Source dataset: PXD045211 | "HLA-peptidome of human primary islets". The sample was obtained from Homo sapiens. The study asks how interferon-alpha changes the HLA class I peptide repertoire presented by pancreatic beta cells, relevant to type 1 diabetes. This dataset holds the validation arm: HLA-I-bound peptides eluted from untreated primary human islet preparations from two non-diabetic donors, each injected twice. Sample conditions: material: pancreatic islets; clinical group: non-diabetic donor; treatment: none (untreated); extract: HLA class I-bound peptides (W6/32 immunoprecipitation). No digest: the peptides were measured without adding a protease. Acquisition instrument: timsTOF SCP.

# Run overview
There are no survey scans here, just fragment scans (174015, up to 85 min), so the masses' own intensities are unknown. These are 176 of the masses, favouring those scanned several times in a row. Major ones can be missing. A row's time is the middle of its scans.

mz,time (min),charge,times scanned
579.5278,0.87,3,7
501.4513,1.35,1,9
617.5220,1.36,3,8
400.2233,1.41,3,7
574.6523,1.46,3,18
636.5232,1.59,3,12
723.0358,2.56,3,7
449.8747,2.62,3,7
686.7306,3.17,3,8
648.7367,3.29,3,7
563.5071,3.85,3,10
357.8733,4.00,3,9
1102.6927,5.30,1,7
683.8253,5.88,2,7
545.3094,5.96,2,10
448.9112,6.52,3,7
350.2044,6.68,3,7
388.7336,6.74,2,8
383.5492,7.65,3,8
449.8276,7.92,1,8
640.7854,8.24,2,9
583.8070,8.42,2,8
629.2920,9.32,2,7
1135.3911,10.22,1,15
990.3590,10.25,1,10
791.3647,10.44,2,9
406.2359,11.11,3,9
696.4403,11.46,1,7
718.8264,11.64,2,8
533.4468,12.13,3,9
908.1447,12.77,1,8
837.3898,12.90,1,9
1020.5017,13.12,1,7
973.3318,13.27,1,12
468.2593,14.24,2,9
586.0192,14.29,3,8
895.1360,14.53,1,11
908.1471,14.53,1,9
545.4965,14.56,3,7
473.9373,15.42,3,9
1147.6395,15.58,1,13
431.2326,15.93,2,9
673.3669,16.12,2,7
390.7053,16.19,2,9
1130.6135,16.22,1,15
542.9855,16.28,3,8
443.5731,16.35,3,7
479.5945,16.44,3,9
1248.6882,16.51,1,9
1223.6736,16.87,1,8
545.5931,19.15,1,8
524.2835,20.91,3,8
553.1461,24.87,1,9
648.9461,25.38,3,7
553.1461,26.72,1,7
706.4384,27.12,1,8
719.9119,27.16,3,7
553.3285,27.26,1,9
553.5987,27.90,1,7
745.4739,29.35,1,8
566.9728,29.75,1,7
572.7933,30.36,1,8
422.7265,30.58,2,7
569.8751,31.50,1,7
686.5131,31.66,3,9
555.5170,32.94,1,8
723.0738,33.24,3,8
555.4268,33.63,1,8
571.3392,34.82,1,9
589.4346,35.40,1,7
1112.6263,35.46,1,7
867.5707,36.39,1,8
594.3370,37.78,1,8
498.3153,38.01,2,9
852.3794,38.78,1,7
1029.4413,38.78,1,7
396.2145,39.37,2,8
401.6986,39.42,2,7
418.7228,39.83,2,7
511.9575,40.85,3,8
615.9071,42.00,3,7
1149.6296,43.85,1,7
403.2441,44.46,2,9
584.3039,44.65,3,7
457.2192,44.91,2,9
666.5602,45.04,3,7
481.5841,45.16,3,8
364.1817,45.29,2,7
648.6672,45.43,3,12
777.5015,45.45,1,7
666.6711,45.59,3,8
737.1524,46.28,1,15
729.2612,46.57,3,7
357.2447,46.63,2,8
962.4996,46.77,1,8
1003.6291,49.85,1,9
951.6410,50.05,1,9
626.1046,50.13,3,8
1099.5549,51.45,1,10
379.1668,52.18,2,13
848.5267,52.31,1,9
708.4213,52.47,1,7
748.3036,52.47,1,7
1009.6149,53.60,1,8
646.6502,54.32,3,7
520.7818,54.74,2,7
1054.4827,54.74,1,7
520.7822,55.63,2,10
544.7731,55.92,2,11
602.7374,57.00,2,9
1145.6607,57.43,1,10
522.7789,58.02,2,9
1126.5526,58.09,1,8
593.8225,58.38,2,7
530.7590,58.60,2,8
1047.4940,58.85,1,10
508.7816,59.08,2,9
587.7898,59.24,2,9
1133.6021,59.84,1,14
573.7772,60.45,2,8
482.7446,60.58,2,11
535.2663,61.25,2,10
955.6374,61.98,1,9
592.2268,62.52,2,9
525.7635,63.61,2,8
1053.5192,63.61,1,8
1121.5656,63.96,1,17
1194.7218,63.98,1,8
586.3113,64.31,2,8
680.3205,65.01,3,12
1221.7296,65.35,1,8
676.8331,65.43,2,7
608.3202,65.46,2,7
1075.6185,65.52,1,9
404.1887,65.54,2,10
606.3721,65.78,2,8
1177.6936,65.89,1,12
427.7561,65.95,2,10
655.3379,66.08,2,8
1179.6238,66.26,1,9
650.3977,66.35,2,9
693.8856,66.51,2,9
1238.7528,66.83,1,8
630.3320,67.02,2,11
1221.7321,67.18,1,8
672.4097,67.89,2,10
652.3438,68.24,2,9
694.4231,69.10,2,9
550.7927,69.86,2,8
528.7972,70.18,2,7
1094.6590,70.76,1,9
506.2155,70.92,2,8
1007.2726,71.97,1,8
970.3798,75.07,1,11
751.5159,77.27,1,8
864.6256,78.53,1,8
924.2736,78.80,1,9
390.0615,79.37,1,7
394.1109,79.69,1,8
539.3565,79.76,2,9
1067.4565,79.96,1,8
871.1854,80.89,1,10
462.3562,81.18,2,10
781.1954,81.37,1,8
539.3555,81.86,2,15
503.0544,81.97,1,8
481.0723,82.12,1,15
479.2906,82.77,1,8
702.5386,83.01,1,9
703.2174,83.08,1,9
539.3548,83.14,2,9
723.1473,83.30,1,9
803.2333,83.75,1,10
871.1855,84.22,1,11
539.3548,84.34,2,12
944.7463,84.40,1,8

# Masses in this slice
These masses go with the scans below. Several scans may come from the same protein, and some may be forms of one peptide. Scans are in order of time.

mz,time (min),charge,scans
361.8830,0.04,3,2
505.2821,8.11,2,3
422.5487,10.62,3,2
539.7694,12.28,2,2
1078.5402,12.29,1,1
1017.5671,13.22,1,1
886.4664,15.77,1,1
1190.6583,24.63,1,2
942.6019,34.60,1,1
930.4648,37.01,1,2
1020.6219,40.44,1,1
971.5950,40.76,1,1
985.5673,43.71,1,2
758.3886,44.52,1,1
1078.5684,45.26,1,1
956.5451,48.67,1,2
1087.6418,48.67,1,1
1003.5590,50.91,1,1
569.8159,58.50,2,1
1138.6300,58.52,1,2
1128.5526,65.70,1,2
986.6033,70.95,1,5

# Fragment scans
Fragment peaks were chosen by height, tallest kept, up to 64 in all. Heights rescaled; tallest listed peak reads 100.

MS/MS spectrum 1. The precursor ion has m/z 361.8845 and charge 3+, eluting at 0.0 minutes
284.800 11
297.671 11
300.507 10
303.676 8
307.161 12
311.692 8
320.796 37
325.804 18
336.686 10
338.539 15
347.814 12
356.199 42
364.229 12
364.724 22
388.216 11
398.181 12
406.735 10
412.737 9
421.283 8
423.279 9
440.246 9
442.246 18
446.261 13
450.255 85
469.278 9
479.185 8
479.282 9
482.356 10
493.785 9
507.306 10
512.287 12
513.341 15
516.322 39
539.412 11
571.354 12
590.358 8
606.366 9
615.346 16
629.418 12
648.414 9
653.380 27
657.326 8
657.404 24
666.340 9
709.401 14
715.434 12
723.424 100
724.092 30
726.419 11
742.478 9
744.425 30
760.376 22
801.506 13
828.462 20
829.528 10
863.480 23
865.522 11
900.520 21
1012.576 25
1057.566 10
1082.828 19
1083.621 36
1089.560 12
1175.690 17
Matched peaks: -
Possible identities: not identified

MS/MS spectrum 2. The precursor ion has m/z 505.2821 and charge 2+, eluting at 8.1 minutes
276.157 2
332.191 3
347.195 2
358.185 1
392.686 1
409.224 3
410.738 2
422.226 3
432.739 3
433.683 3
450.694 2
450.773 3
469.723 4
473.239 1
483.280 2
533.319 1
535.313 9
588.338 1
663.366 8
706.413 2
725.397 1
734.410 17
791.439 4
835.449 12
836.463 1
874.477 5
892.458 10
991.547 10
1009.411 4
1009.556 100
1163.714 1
Matched peaks: {"276.16": "y3", "347.20": "y4", "588.34": "y6", "725.40": "y7", "422.23": "b3", "535.31": "b4", "663.37": "b5", "332.19": "b5^2", "734.41": "b6", "835.45": "b7", "409.22": "b7-H2O^2", "874.48": "b8-H2O", "706.41": "a6", "1009.56": "p", "836.46": "b7 iso1"}
Possible identities:
#1 RQHLQATGV (0.99)

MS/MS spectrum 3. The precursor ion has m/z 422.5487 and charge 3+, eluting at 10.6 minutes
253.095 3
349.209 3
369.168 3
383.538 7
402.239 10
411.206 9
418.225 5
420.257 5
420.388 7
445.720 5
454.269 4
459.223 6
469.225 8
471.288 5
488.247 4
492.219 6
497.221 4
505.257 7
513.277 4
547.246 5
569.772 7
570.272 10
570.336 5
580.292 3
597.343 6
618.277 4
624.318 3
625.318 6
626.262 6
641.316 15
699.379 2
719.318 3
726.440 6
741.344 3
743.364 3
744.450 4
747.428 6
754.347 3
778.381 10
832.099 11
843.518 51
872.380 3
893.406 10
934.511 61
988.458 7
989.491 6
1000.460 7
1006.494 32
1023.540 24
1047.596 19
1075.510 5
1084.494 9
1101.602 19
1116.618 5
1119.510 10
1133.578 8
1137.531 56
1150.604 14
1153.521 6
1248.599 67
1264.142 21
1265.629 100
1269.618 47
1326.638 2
Matched peaks: {"349.21": "y3", "641.32": "y5", "778.38": "y6", "893.41": "y7", "1006.49": "y8", "1137.53": "y9", "488.25": "b4", "625.32": "b5", "754.35": "b6", "459.22": "b7^2", "1119.51": "b9", "988.46": "y8-H2O", "369.17": "b6-NH3^2", "1000.46": "b8-H2O", "1265.63": "p", "497.22": "int MLDH"}
Possible identities:
#1 KMLDHEYTTK (0.99)

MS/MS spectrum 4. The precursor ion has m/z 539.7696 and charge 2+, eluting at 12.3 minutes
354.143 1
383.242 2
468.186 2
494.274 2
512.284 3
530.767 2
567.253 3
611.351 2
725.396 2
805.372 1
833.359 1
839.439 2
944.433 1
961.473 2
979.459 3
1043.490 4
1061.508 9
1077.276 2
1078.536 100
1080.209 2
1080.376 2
Matched peaks: {"383.24": "y3", "512.28": "y4", "611.35": "y5", "725.40": "y6", "839.44": "y7", "354.14": "b3", "468.19": "b4", "567.25": "b5", "833.36": "b7", "494.27": "y4-H2O", "944.43": "b8-NH3", "805.37": "a7", "530.77": "p-H2O^2", "1078.54": "p"}
Possible identities:
#1 (pyro)-QQNNVEHKV (0.99)

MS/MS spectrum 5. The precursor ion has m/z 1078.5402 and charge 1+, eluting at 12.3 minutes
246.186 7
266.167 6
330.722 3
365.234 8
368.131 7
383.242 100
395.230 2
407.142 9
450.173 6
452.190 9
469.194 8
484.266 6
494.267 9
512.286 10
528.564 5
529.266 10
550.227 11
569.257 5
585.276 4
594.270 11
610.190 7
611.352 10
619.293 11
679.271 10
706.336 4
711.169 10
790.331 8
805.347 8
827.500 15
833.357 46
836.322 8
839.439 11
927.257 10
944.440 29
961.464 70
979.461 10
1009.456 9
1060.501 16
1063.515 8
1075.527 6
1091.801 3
Same neutral mass as scan 4, in a different charge state and at about the same time. The peaks in common include scan 4's b7, y3, y4, y5 and y7.
Matched peaks: {"246.19": "y2", "383.24": "y3", "512.29": "y4", "611.35": "y5", "839.44": "y7", "833.36": "b7", "961.46": "b8", "365.23": "y3-H2O", "494.27": "y4-H2O", "450.17": "b4-H2O", "550.23": "b5-NH3", "679.27": "b6-NH3", "944.44": "b8-NH3", "266.17": "int HK"}
Possible identities:
#1 (pyro)-QQNNVEHKV (0.99)

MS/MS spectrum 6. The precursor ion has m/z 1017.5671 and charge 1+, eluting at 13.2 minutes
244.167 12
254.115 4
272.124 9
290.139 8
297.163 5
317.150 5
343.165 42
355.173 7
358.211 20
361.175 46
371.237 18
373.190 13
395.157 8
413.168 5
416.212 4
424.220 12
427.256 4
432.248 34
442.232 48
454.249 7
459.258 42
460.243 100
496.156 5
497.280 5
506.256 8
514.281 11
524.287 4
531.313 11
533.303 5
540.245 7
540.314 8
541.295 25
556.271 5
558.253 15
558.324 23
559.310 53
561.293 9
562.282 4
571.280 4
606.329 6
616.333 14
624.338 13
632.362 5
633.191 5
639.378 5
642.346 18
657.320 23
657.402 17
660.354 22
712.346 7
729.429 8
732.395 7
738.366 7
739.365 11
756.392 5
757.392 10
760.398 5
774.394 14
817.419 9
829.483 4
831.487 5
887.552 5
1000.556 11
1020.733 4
Matched peaks: {"244.17": "y2", "358.21": "y3", "459.26": "y4", "558.32": "y5", "657.40": "y6", "829.48": "y8", "290.14": "b3", "361.18": "b4", "460.24": "b5", "559.31": "b6", "660.35": "b7", "774.39": "b8", "540.31": "y5-H2O", "639.38": "y6-H2O", "442.23": "b5-H2O", "541.30": "b6-H2O", "642.35": "b7-H2O", "756.39": "b8-H2O", "757.39": "b8-NH3", "432.25": "a5", "531.31": "a6", "632.36": "a7", "1000.56": "p-NH3", "371.24": "int TAVV"}
Possible identities:
#1 STTAVVTNPK (0.99)

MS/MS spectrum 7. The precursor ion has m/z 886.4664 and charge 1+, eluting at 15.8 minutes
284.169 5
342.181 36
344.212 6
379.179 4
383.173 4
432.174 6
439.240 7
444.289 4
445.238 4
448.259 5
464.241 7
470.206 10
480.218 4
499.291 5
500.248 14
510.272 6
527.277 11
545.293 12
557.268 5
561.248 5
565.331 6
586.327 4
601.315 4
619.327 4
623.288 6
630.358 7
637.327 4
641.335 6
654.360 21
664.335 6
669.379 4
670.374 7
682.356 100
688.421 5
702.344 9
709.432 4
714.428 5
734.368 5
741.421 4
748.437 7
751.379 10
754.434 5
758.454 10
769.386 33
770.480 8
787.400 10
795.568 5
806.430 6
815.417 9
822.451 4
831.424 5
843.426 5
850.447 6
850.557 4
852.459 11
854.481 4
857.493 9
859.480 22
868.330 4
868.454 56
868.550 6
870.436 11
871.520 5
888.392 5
Matched peaks: {"342.18": "y3", "500.25": "y5", "702.34": "y7", "815.42": "y8", "545.29": "b6", "682.36": "b7", "769.39": "b8", "527.28": "b6-H2O", "664.34": "b7-H2O", "751.38": "b8-H2O", "654.36": "a7", "868.45": "p-H2O", "383.17": "int SAHS"}
Possible identities:
#1 ALTTSAHSV (0.99)

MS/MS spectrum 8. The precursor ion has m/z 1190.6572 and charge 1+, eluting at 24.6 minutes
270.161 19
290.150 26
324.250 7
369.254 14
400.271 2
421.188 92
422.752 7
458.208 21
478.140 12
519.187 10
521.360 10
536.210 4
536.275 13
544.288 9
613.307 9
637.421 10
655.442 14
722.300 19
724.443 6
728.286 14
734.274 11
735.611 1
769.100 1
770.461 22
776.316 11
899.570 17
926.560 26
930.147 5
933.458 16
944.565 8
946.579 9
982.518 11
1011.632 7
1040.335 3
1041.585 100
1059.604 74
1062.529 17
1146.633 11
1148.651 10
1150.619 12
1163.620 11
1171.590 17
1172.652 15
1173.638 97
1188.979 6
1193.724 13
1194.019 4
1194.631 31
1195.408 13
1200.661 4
Matched peaks: {"421.19": "y3", "536.21": "y4", "722.30": "y5", "1062.53": "y8", "655.44": "b5", "770.46": "b6", "926.56": "b7", "1041.59": "b8", "519.19": "y4-NH3", "637.42": "b5-H2O", "1172.65": "p-H2O", "1173.64": "p-NH3"}
Possible identities:
#1 KIVKWDRDM (0.99)

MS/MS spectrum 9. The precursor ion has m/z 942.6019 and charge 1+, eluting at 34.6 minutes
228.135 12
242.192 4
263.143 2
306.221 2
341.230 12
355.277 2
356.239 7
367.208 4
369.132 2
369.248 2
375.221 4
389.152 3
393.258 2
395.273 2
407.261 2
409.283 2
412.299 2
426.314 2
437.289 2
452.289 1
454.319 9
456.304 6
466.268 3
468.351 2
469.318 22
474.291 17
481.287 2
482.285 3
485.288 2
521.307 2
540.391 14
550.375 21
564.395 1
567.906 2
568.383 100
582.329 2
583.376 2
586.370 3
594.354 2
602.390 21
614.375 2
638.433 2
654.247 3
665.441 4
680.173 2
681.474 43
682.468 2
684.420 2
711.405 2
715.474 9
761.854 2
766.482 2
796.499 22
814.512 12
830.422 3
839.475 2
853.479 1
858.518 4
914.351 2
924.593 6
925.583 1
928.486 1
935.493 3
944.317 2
Matched peaks: {"375.22": "y3", "474.29": "y4", "602.39": "y5", "715.47": "y6", "228.14": "b2", "341.23": "b3", "469.32": "b4", "568.38": "b5", "681.47": "b6", "796.50": "b7", "452.29": "b4-NH3", "550.38": "b5-H2O", "540.39": "a5", "924.59": "p-H2O", "925.58": "p-NH3", "242.19": "int LK", "682.47": "b6 iso1"}
Possible identities:
#1 LNLKVIDK (0.98)

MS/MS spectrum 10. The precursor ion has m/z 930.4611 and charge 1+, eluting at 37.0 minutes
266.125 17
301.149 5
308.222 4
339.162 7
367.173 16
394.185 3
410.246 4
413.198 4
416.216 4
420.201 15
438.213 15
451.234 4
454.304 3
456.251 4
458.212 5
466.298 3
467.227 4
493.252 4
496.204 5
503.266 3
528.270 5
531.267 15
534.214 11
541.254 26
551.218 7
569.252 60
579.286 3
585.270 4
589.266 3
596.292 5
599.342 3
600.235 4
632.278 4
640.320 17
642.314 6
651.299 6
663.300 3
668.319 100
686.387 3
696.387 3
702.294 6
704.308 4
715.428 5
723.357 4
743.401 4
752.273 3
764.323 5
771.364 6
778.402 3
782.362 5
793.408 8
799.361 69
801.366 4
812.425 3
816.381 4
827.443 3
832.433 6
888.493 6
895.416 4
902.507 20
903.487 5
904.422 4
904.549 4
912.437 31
Matched peaks: {"493.25": "y4", "266.13": "b2", "367.17": "b3", "438.21": "b4", "569.25": "b5", "668.32": "b6", "799.36": "b7", "420.20": "b4-H2O", "651.30": "b6-NH3", "541.25": "a5", "640.32": "a6", "771.36": "a7", "912.44": "p-H2O", "301.15": "int QTA"}
Possible identities:
#1 HQTAMVMI (0.99)

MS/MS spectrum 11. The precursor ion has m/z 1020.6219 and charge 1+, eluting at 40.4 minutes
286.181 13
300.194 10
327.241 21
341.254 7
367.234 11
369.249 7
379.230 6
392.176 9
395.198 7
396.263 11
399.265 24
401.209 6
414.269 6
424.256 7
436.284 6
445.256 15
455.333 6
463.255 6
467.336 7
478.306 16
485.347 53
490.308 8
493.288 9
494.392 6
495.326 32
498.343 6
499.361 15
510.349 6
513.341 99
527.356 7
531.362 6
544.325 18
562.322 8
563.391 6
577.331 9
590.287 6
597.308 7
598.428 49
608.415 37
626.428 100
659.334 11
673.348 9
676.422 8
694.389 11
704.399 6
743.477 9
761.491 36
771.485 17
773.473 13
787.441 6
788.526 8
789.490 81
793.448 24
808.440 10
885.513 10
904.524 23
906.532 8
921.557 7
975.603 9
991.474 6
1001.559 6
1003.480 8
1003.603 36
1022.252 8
Matched peaks: {"395.20": "y3", "694.39": "y6", "793.45": "y7", "327.24": "b3", "414.27": "b4", "513.34": "b5", "626.43": "b6", "789.49": "b7", "396.26": "b4-H2O", "495.33": "b5-H2O", "608.42": "b6-H2O", "771.49": "b7-H2O", "885.51": "b8-H2O", "485.35": "a5", "598.43": "a6", "761.49": "a7", "286.18": "int VVS", "300.19": "int SVL", "399.27": "int VSVL", "463.26": "int SVLY"}
Possible identities:
#1 KVVSVLYNV (0.99)

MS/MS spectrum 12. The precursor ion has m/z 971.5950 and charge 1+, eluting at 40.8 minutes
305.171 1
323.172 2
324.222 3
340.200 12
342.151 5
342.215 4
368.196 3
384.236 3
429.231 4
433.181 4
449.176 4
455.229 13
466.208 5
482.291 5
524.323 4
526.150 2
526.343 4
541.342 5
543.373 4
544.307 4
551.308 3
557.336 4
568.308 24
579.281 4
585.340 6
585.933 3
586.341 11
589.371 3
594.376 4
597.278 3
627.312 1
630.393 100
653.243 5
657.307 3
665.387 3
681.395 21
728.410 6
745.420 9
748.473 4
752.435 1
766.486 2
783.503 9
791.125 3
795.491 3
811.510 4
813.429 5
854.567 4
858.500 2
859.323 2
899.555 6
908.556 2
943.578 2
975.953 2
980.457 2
Matched peaks: {"543.37": "y5", "630.39": "y6", "745.42": "y7", "858.50": "y8", "342.22": "b3", "429.23": "b4", "585.34": "b5", "811.51": "b7", "526.34": "y5-NH3", "728.41": "y7-NH3", "568.31": "b5-NH3", "681.40": "b6-NH3", "557.34": "a5", "783.50": "a7"}
Possible identities:
#1 ILDSRLIAA (0.99)

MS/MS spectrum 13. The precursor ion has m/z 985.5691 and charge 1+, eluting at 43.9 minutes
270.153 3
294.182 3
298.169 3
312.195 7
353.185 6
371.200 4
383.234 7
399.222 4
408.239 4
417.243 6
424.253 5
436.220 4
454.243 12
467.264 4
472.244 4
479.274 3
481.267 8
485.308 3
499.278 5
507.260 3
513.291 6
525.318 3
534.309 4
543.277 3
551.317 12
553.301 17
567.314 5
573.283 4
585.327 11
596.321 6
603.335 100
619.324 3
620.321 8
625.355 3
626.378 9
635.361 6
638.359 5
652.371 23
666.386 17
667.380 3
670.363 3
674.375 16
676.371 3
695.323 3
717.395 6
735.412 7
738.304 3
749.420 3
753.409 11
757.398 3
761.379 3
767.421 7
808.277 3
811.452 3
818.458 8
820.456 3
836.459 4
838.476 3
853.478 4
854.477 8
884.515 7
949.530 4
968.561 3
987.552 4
Matched peaks: {"603.34": "y6", "674.38": "y7", "884.52": "y9", "312.20": "b3", "383.23": "b4", "551.32": "b6", "652.37": "b7", "753.41": "b8", "854.48": "b9", "417.24": "y4-H2O", "585.33": "y6-H2O", "735.41": "b8-H2O", "836.46": "b9-H2O", "968.56": "p-NH3", "371.20": "int PATT", "472.24": "int PATTT"}
Possible identities:
#1 TPLAPATTTL (0.99)

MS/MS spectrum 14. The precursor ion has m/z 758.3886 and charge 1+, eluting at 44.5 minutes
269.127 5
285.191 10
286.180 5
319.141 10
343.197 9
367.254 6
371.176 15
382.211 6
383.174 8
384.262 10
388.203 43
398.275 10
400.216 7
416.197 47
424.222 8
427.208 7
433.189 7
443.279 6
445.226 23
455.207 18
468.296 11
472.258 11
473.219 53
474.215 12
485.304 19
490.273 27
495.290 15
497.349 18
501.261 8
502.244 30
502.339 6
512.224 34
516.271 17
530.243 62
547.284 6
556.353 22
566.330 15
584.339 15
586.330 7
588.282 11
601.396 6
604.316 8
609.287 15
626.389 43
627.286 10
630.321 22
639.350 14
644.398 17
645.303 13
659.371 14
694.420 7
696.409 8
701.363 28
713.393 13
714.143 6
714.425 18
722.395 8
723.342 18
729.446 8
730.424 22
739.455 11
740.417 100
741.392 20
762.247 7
Matched peaks: {"286.18": "y3", "343.20": "y4", "490.27": "y5", "547.28": "y6", "604.32": "y7", "701.36": "y8", "269.13": "b4", "416.20": "b5", "473.22": "b6", "530.24": "b7", "627.29": "b8", "455.21": "b6-H2O", "512.22": "b7-H2O", "609.29": "b8-H2O", "388.20": "a5", "445.23": "a6", "502.24": "a7", "319.14": "int GGFG", "474.22": "b6 iso1"}
Possible identities:
#1 GPGGFGGPL (0.98)

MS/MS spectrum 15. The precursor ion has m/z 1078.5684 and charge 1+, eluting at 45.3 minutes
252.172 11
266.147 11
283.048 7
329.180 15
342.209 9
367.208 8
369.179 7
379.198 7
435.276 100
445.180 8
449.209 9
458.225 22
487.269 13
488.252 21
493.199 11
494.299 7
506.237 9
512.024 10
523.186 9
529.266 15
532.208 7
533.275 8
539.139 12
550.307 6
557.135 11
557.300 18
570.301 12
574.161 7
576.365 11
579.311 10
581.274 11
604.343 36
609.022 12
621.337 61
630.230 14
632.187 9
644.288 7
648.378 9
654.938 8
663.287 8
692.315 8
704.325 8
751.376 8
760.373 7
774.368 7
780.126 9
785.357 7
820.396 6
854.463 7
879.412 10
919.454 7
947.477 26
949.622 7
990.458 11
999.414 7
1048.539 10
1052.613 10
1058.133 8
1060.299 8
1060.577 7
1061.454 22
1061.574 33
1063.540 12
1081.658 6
Matched peaks: {"435.28": "y3", "550.31": "y4", "621.34": "y5", "329.18": "b3", "458.23": "b4", "529.27": "b5", "644.29": "b6", "947.48": "b8", "533.28": "y4-NH3", "1060.58": "p-H2O"}
Possible identities:
#1 SQIEADFRL (0.99)

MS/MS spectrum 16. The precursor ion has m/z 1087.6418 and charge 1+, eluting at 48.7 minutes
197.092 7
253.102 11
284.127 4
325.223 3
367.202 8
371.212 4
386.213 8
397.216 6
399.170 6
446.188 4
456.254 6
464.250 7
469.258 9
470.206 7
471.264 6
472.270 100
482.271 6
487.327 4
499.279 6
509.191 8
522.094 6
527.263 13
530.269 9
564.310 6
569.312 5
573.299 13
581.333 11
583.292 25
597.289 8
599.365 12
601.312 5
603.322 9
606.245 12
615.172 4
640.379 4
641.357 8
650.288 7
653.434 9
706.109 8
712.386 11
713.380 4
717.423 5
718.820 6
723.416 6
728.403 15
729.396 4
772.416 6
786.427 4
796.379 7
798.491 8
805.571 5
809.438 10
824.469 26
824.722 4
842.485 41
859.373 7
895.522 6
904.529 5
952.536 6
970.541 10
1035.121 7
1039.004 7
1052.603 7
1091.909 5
Matched peaks: {"487.33": "y4", "717.42": "y6", "371.21": "b3", "472.27": "b4", "601.31": "b5", "729.40": "b6", "842.49": "b7", "970.54": "b8", "583.29": "b5-H2O", "712.39": "b6-NH3", "824.47": "b7-H2O", "952.54": "b8-H2O", "530.27": "int LWTE", "713.38": "b6-NH3 iso1"}
Possible identities:
#1 ALWTEKLQV (0.90)

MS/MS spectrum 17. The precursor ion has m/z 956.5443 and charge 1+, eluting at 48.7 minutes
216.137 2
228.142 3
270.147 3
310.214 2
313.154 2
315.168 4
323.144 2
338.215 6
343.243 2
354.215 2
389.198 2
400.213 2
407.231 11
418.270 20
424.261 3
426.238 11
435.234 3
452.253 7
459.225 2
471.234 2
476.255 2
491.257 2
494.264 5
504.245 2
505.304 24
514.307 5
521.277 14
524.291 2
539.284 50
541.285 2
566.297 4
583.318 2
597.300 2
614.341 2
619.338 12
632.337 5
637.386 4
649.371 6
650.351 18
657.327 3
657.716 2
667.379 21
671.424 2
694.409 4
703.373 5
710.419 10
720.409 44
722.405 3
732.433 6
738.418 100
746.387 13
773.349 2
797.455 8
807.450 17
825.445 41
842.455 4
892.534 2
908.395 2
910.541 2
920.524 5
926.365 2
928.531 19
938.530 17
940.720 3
Matched peaks: {"418.27": "y4", "505.30": "y5", "619.34": "y6", "732.43": "y7", "338.22": "b3", "452.25": "b4", "539.28": "b5", "667.38": "b6", "738.42": "b7", "825.45": "b8", "435.23": "b4-NH3", "521.28": "b5-H2O", "649.37": "b6-H2O", "650.35": "b6-NH3", "720.41": "b7-H2O", "807.45": "b8-H2O", "310.21": "a3", "424.26": "a4", "710.42": "a7", "797.46": "a8", "938.53": "p-H2O", "216.14": "int SK", "315.17": "int LNS"}
Possible identities:
#1 (pyro)-QLLNSKASL (0.99)

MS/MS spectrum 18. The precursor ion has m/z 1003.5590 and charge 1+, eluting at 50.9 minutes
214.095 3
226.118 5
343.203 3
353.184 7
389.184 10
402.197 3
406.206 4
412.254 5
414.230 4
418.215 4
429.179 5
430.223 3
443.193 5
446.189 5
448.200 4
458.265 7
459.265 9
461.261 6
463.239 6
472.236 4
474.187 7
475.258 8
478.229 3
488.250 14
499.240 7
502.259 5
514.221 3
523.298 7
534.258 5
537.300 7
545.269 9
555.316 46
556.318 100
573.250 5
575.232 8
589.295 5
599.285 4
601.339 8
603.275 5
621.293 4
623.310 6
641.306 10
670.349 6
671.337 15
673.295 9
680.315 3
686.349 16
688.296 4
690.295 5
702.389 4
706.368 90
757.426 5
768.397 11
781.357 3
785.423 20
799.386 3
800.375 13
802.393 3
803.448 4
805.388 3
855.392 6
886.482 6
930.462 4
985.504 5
Matched peaks: {"706.37": "y6", "523.30": "b5", "686.35": "b6", "785.42": "b7", "886.48": "b8", "463.24": "y4-H2O", "768.40": "b7-NH3", "757.43": "a7", "985.50": "p-H2O", "389.18": "int PQY", "488.25": "int PQYV", "589.30": "int PQYVT"}
Possible identities:
#1 SPLPQYVTV (0.99)

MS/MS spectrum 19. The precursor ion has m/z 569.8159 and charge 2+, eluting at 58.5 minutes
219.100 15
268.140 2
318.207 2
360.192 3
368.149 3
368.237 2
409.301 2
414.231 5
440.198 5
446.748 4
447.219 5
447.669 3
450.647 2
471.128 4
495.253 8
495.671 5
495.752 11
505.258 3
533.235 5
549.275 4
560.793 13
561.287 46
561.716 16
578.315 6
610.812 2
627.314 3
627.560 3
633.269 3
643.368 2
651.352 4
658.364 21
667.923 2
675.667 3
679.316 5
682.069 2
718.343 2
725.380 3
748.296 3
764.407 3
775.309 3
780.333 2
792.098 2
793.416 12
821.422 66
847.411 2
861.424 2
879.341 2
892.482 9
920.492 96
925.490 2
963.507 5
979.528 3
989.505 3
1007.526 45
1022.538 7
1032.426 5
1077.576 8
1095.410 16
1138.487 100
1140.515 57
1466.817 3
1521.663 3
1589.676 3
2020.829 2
Matched peaks: {"318.21": "y3", "578.32": "y5", "725.38": "y6", "414.23": "b4", "561.29": "b5", "658.36": "b6", "821.42": "b7", "920.49": "b8", "1007.53": "b9", "989.51": "b9-H2O", "495.25": "b9-H2O^2", "495.75": "b9-NH3^2", "793.42": "a7", "979.53": "a9", "560.79": "p-H2O^2", "360.19": "int PYV", "447.22": "int PYVS"}
Possible identities:
#1 KLGDFPYVSI (0.99)

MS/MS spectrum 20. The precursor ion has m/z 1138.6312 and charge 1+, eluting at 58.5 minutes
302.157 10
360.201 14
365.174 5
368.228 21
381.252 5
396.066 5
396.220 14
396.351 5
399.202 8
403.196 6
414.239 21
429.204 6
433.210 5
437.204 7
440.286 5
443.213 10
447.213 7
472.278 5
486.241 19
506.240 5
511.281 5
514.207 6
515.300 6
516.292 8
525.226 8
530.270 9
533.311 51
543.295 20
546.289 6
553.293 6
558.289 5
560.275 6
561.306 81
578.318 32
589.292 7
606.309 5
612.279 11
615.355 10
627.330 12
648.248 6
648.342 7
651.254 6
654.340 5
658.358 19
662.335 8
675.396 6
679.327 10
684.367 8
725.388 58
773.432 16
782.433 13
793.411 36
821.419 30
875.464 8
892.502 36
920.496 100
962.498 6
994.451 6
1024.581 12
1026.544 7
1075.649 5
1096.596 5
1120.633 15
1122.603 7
Same neutral mass as scan 19, at another charge and at about the same time. Recurring here: that scan's b4, b6, b7, b8, y5 and y6.
Matched peaks: {"578.32": "y5", "725.39": "y6", "414.24": "b4", "561.31": "b5", "658.36": "b6", "821.42": "b7", "920.50": "b8", "543.30": "b5-H2O", "533.31": "a5", "892.50": "a8", "433.21": "int LGDF"}
Possible identities:
#1 KLGDFPYVSI (0.99)

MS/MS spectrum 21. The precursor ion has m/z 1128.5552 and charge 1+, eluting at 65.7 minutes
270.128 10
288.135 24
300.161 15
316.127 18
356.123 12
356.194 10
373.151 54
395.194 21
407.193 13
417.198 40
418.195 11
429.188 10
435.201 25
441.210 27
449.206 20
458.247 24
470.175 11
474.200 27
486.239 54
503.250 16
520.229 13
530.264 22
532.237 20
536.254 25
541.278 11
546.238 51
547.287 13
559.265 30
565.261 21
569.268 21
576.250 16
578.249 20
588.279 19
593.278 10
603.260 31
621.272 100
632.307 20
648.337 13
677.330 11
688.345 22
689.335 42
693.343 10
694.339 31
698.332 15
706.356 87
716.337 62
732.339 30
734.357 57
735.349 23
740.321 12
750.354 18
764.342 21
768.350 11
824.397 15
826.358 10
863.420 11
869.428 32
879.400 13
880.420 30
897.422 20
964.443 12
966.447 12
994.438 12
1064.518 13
Matched peaks: {"395.19": "y3", "694.34": "y6", "880.42": "y7", "435.20": "b3", "621.27": "b5", "734.36": "b6", "897.42": "b7", "677.33": "y6-NH3", "863.42": "y7-NH3", "964.44": "y8-NH3", "546.24": "b4-H2O", "603.26": "b5-H2O", "716.34": "b6-H2O", "879.40": "b7-H2O", "994.44": "b8-NH3", "593.28": "a5", "706.36": "a6", "869.43": "a7", "300.16": "int EGL", "373.15": "int WEG", "474.20": "int TWEG", "486.24": "int WEGL", "735.35": "b6 iso1"}
Possible identities:
#1 FTWEGLYNV (0.99)

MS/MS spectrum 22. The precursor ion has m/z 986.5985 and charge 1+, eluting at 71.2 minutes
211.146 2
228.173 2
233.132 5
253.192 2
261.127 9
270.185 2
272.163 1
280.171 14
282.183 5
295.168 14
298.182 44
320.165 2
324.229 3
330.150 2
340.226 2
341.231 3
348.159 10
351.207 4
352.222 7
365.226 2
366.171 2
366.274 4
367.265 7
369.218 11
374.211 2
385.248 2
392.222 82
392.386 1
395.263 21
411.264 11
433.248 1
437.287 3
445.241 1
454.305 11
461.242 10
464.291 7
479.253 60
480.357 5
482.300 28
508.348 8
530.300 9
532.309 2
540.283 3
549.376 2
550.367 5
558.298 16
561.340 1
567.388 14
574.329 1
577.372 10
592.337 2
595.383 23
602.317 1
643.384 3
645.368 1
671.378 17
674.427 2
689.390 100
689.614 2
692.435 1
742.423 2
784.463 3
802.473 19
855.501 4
Matched peaks: {"295.17": "y2", "392.22": "y3", "479.25": "y4", "592.34": "y5", "689.39": "y6", "802.47": "y7", "395.26": "b4", "508.35": "b5", "595.38": "b6", "692.44": "b7", "855.50": "b8", "374.21": "y3-H2O", "461.24": "y4-H2O", "574.33": "y5-H2O", "671.38": "y6-H2O", "784.46": "y7-H2O", "577.37": "b6-H2O", "674.43": "b7-H2O", "480.36": "a5", "567.39": "a6", "211.15": "int LP", "233.13": "int PY-CO", "261.13": "int PY", "280.17": "int PLS-H2O", "298.18": "int PLS", "324.23": "int LLP", "330.15": "int SPY-H2O", "348.16": "int SPY", "411.26": "int LPLS", "558.30": "int PLSPY"}
Possible identities:
#1 ALLPLSPYL (0.99)

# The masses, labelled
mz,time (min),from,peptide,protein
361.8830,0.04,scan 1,unknown,-
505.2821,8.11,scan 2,RQHLQATGV,CUL3
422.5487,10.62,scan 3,KMLDHEYTTK,TOP1
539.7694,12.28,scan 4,(pyro)-QQNNVEHKV,RPS7
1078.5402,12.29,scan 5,(pyro)-QQNNVEHKV,RPS7
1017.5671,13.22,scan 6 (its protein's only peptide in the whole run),STTAVVTNPK,TTR (rests on one peptide)
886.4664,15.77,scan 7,ALTTSAHSV,HIPK3
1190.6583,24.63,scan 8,KIVKWDRDM,B2M
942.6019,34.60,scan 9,LNLKVIDK,CBX6
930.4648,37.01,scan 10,HQTAMVMI,CUL3
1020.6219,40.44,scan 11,KVVSVLYNV,VTCN1
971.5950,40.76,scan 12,ILDSRLIAA,CBX6
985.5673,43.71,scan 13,TPLAPATTTL,HIPK3
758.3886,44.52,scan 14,GPGGFGGPL,HHEX
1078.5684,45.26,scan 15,SQIEADFRL,TOP1
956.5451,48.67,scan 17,(pyro)-QLLNSKASL,VTCN1
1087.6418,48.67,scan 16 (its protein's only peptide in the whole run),ALWTEKLQV,GOLGA4 (rests on one peptide)
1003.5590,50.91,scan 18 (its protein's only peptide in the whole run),SPLPQYVTV,YEATS2 (rests on one peptide)
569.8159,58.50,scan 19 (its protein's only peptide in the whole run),KLGDFPYVSI,UBXN7 (rests on one peptide)
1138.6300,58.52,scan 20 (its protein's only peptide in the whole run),KLGDFPYVSI,UBXN7 (rests on one peptide)
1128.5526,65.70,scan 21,FTWEGLYNV,USP11
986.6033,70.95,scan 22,ALLPLSPYL,VTCN1

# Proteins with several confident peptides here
- Scans 2 and 10: 2 peptides of Cullin-3 (CUL3, Q13618). These scans cover residues 112-119 and 488-496 of its 768 residues.
- Scans 3 and 15: 2 peptides of DNA topoisomerase 1 (TOP1, P11387). These scans cover residues 10-18 and 262-271 of its 765 residues.
- Scans 7 and 13: 2 peptides of Homeodomain-interacting protein kinase 3 (HIPK3, Q9H422). These scans cover residues 592-600 and 691-700 of its 1215 residues.
- Scans 9 and 12: 2 peptides of Chromobox protein homolog 6 (CBX6, O95503). These scans cover residues 48-56 and 176-183 of its 412 residues.
- Scans 11, 17 and 22: 3 peptides of V-set domain-containing T-cell activation inhibitor 1 (VTCN1, Q7Z7D3). These scans cover residues 209-217, 252-260 and 271-279 of its 282 residues.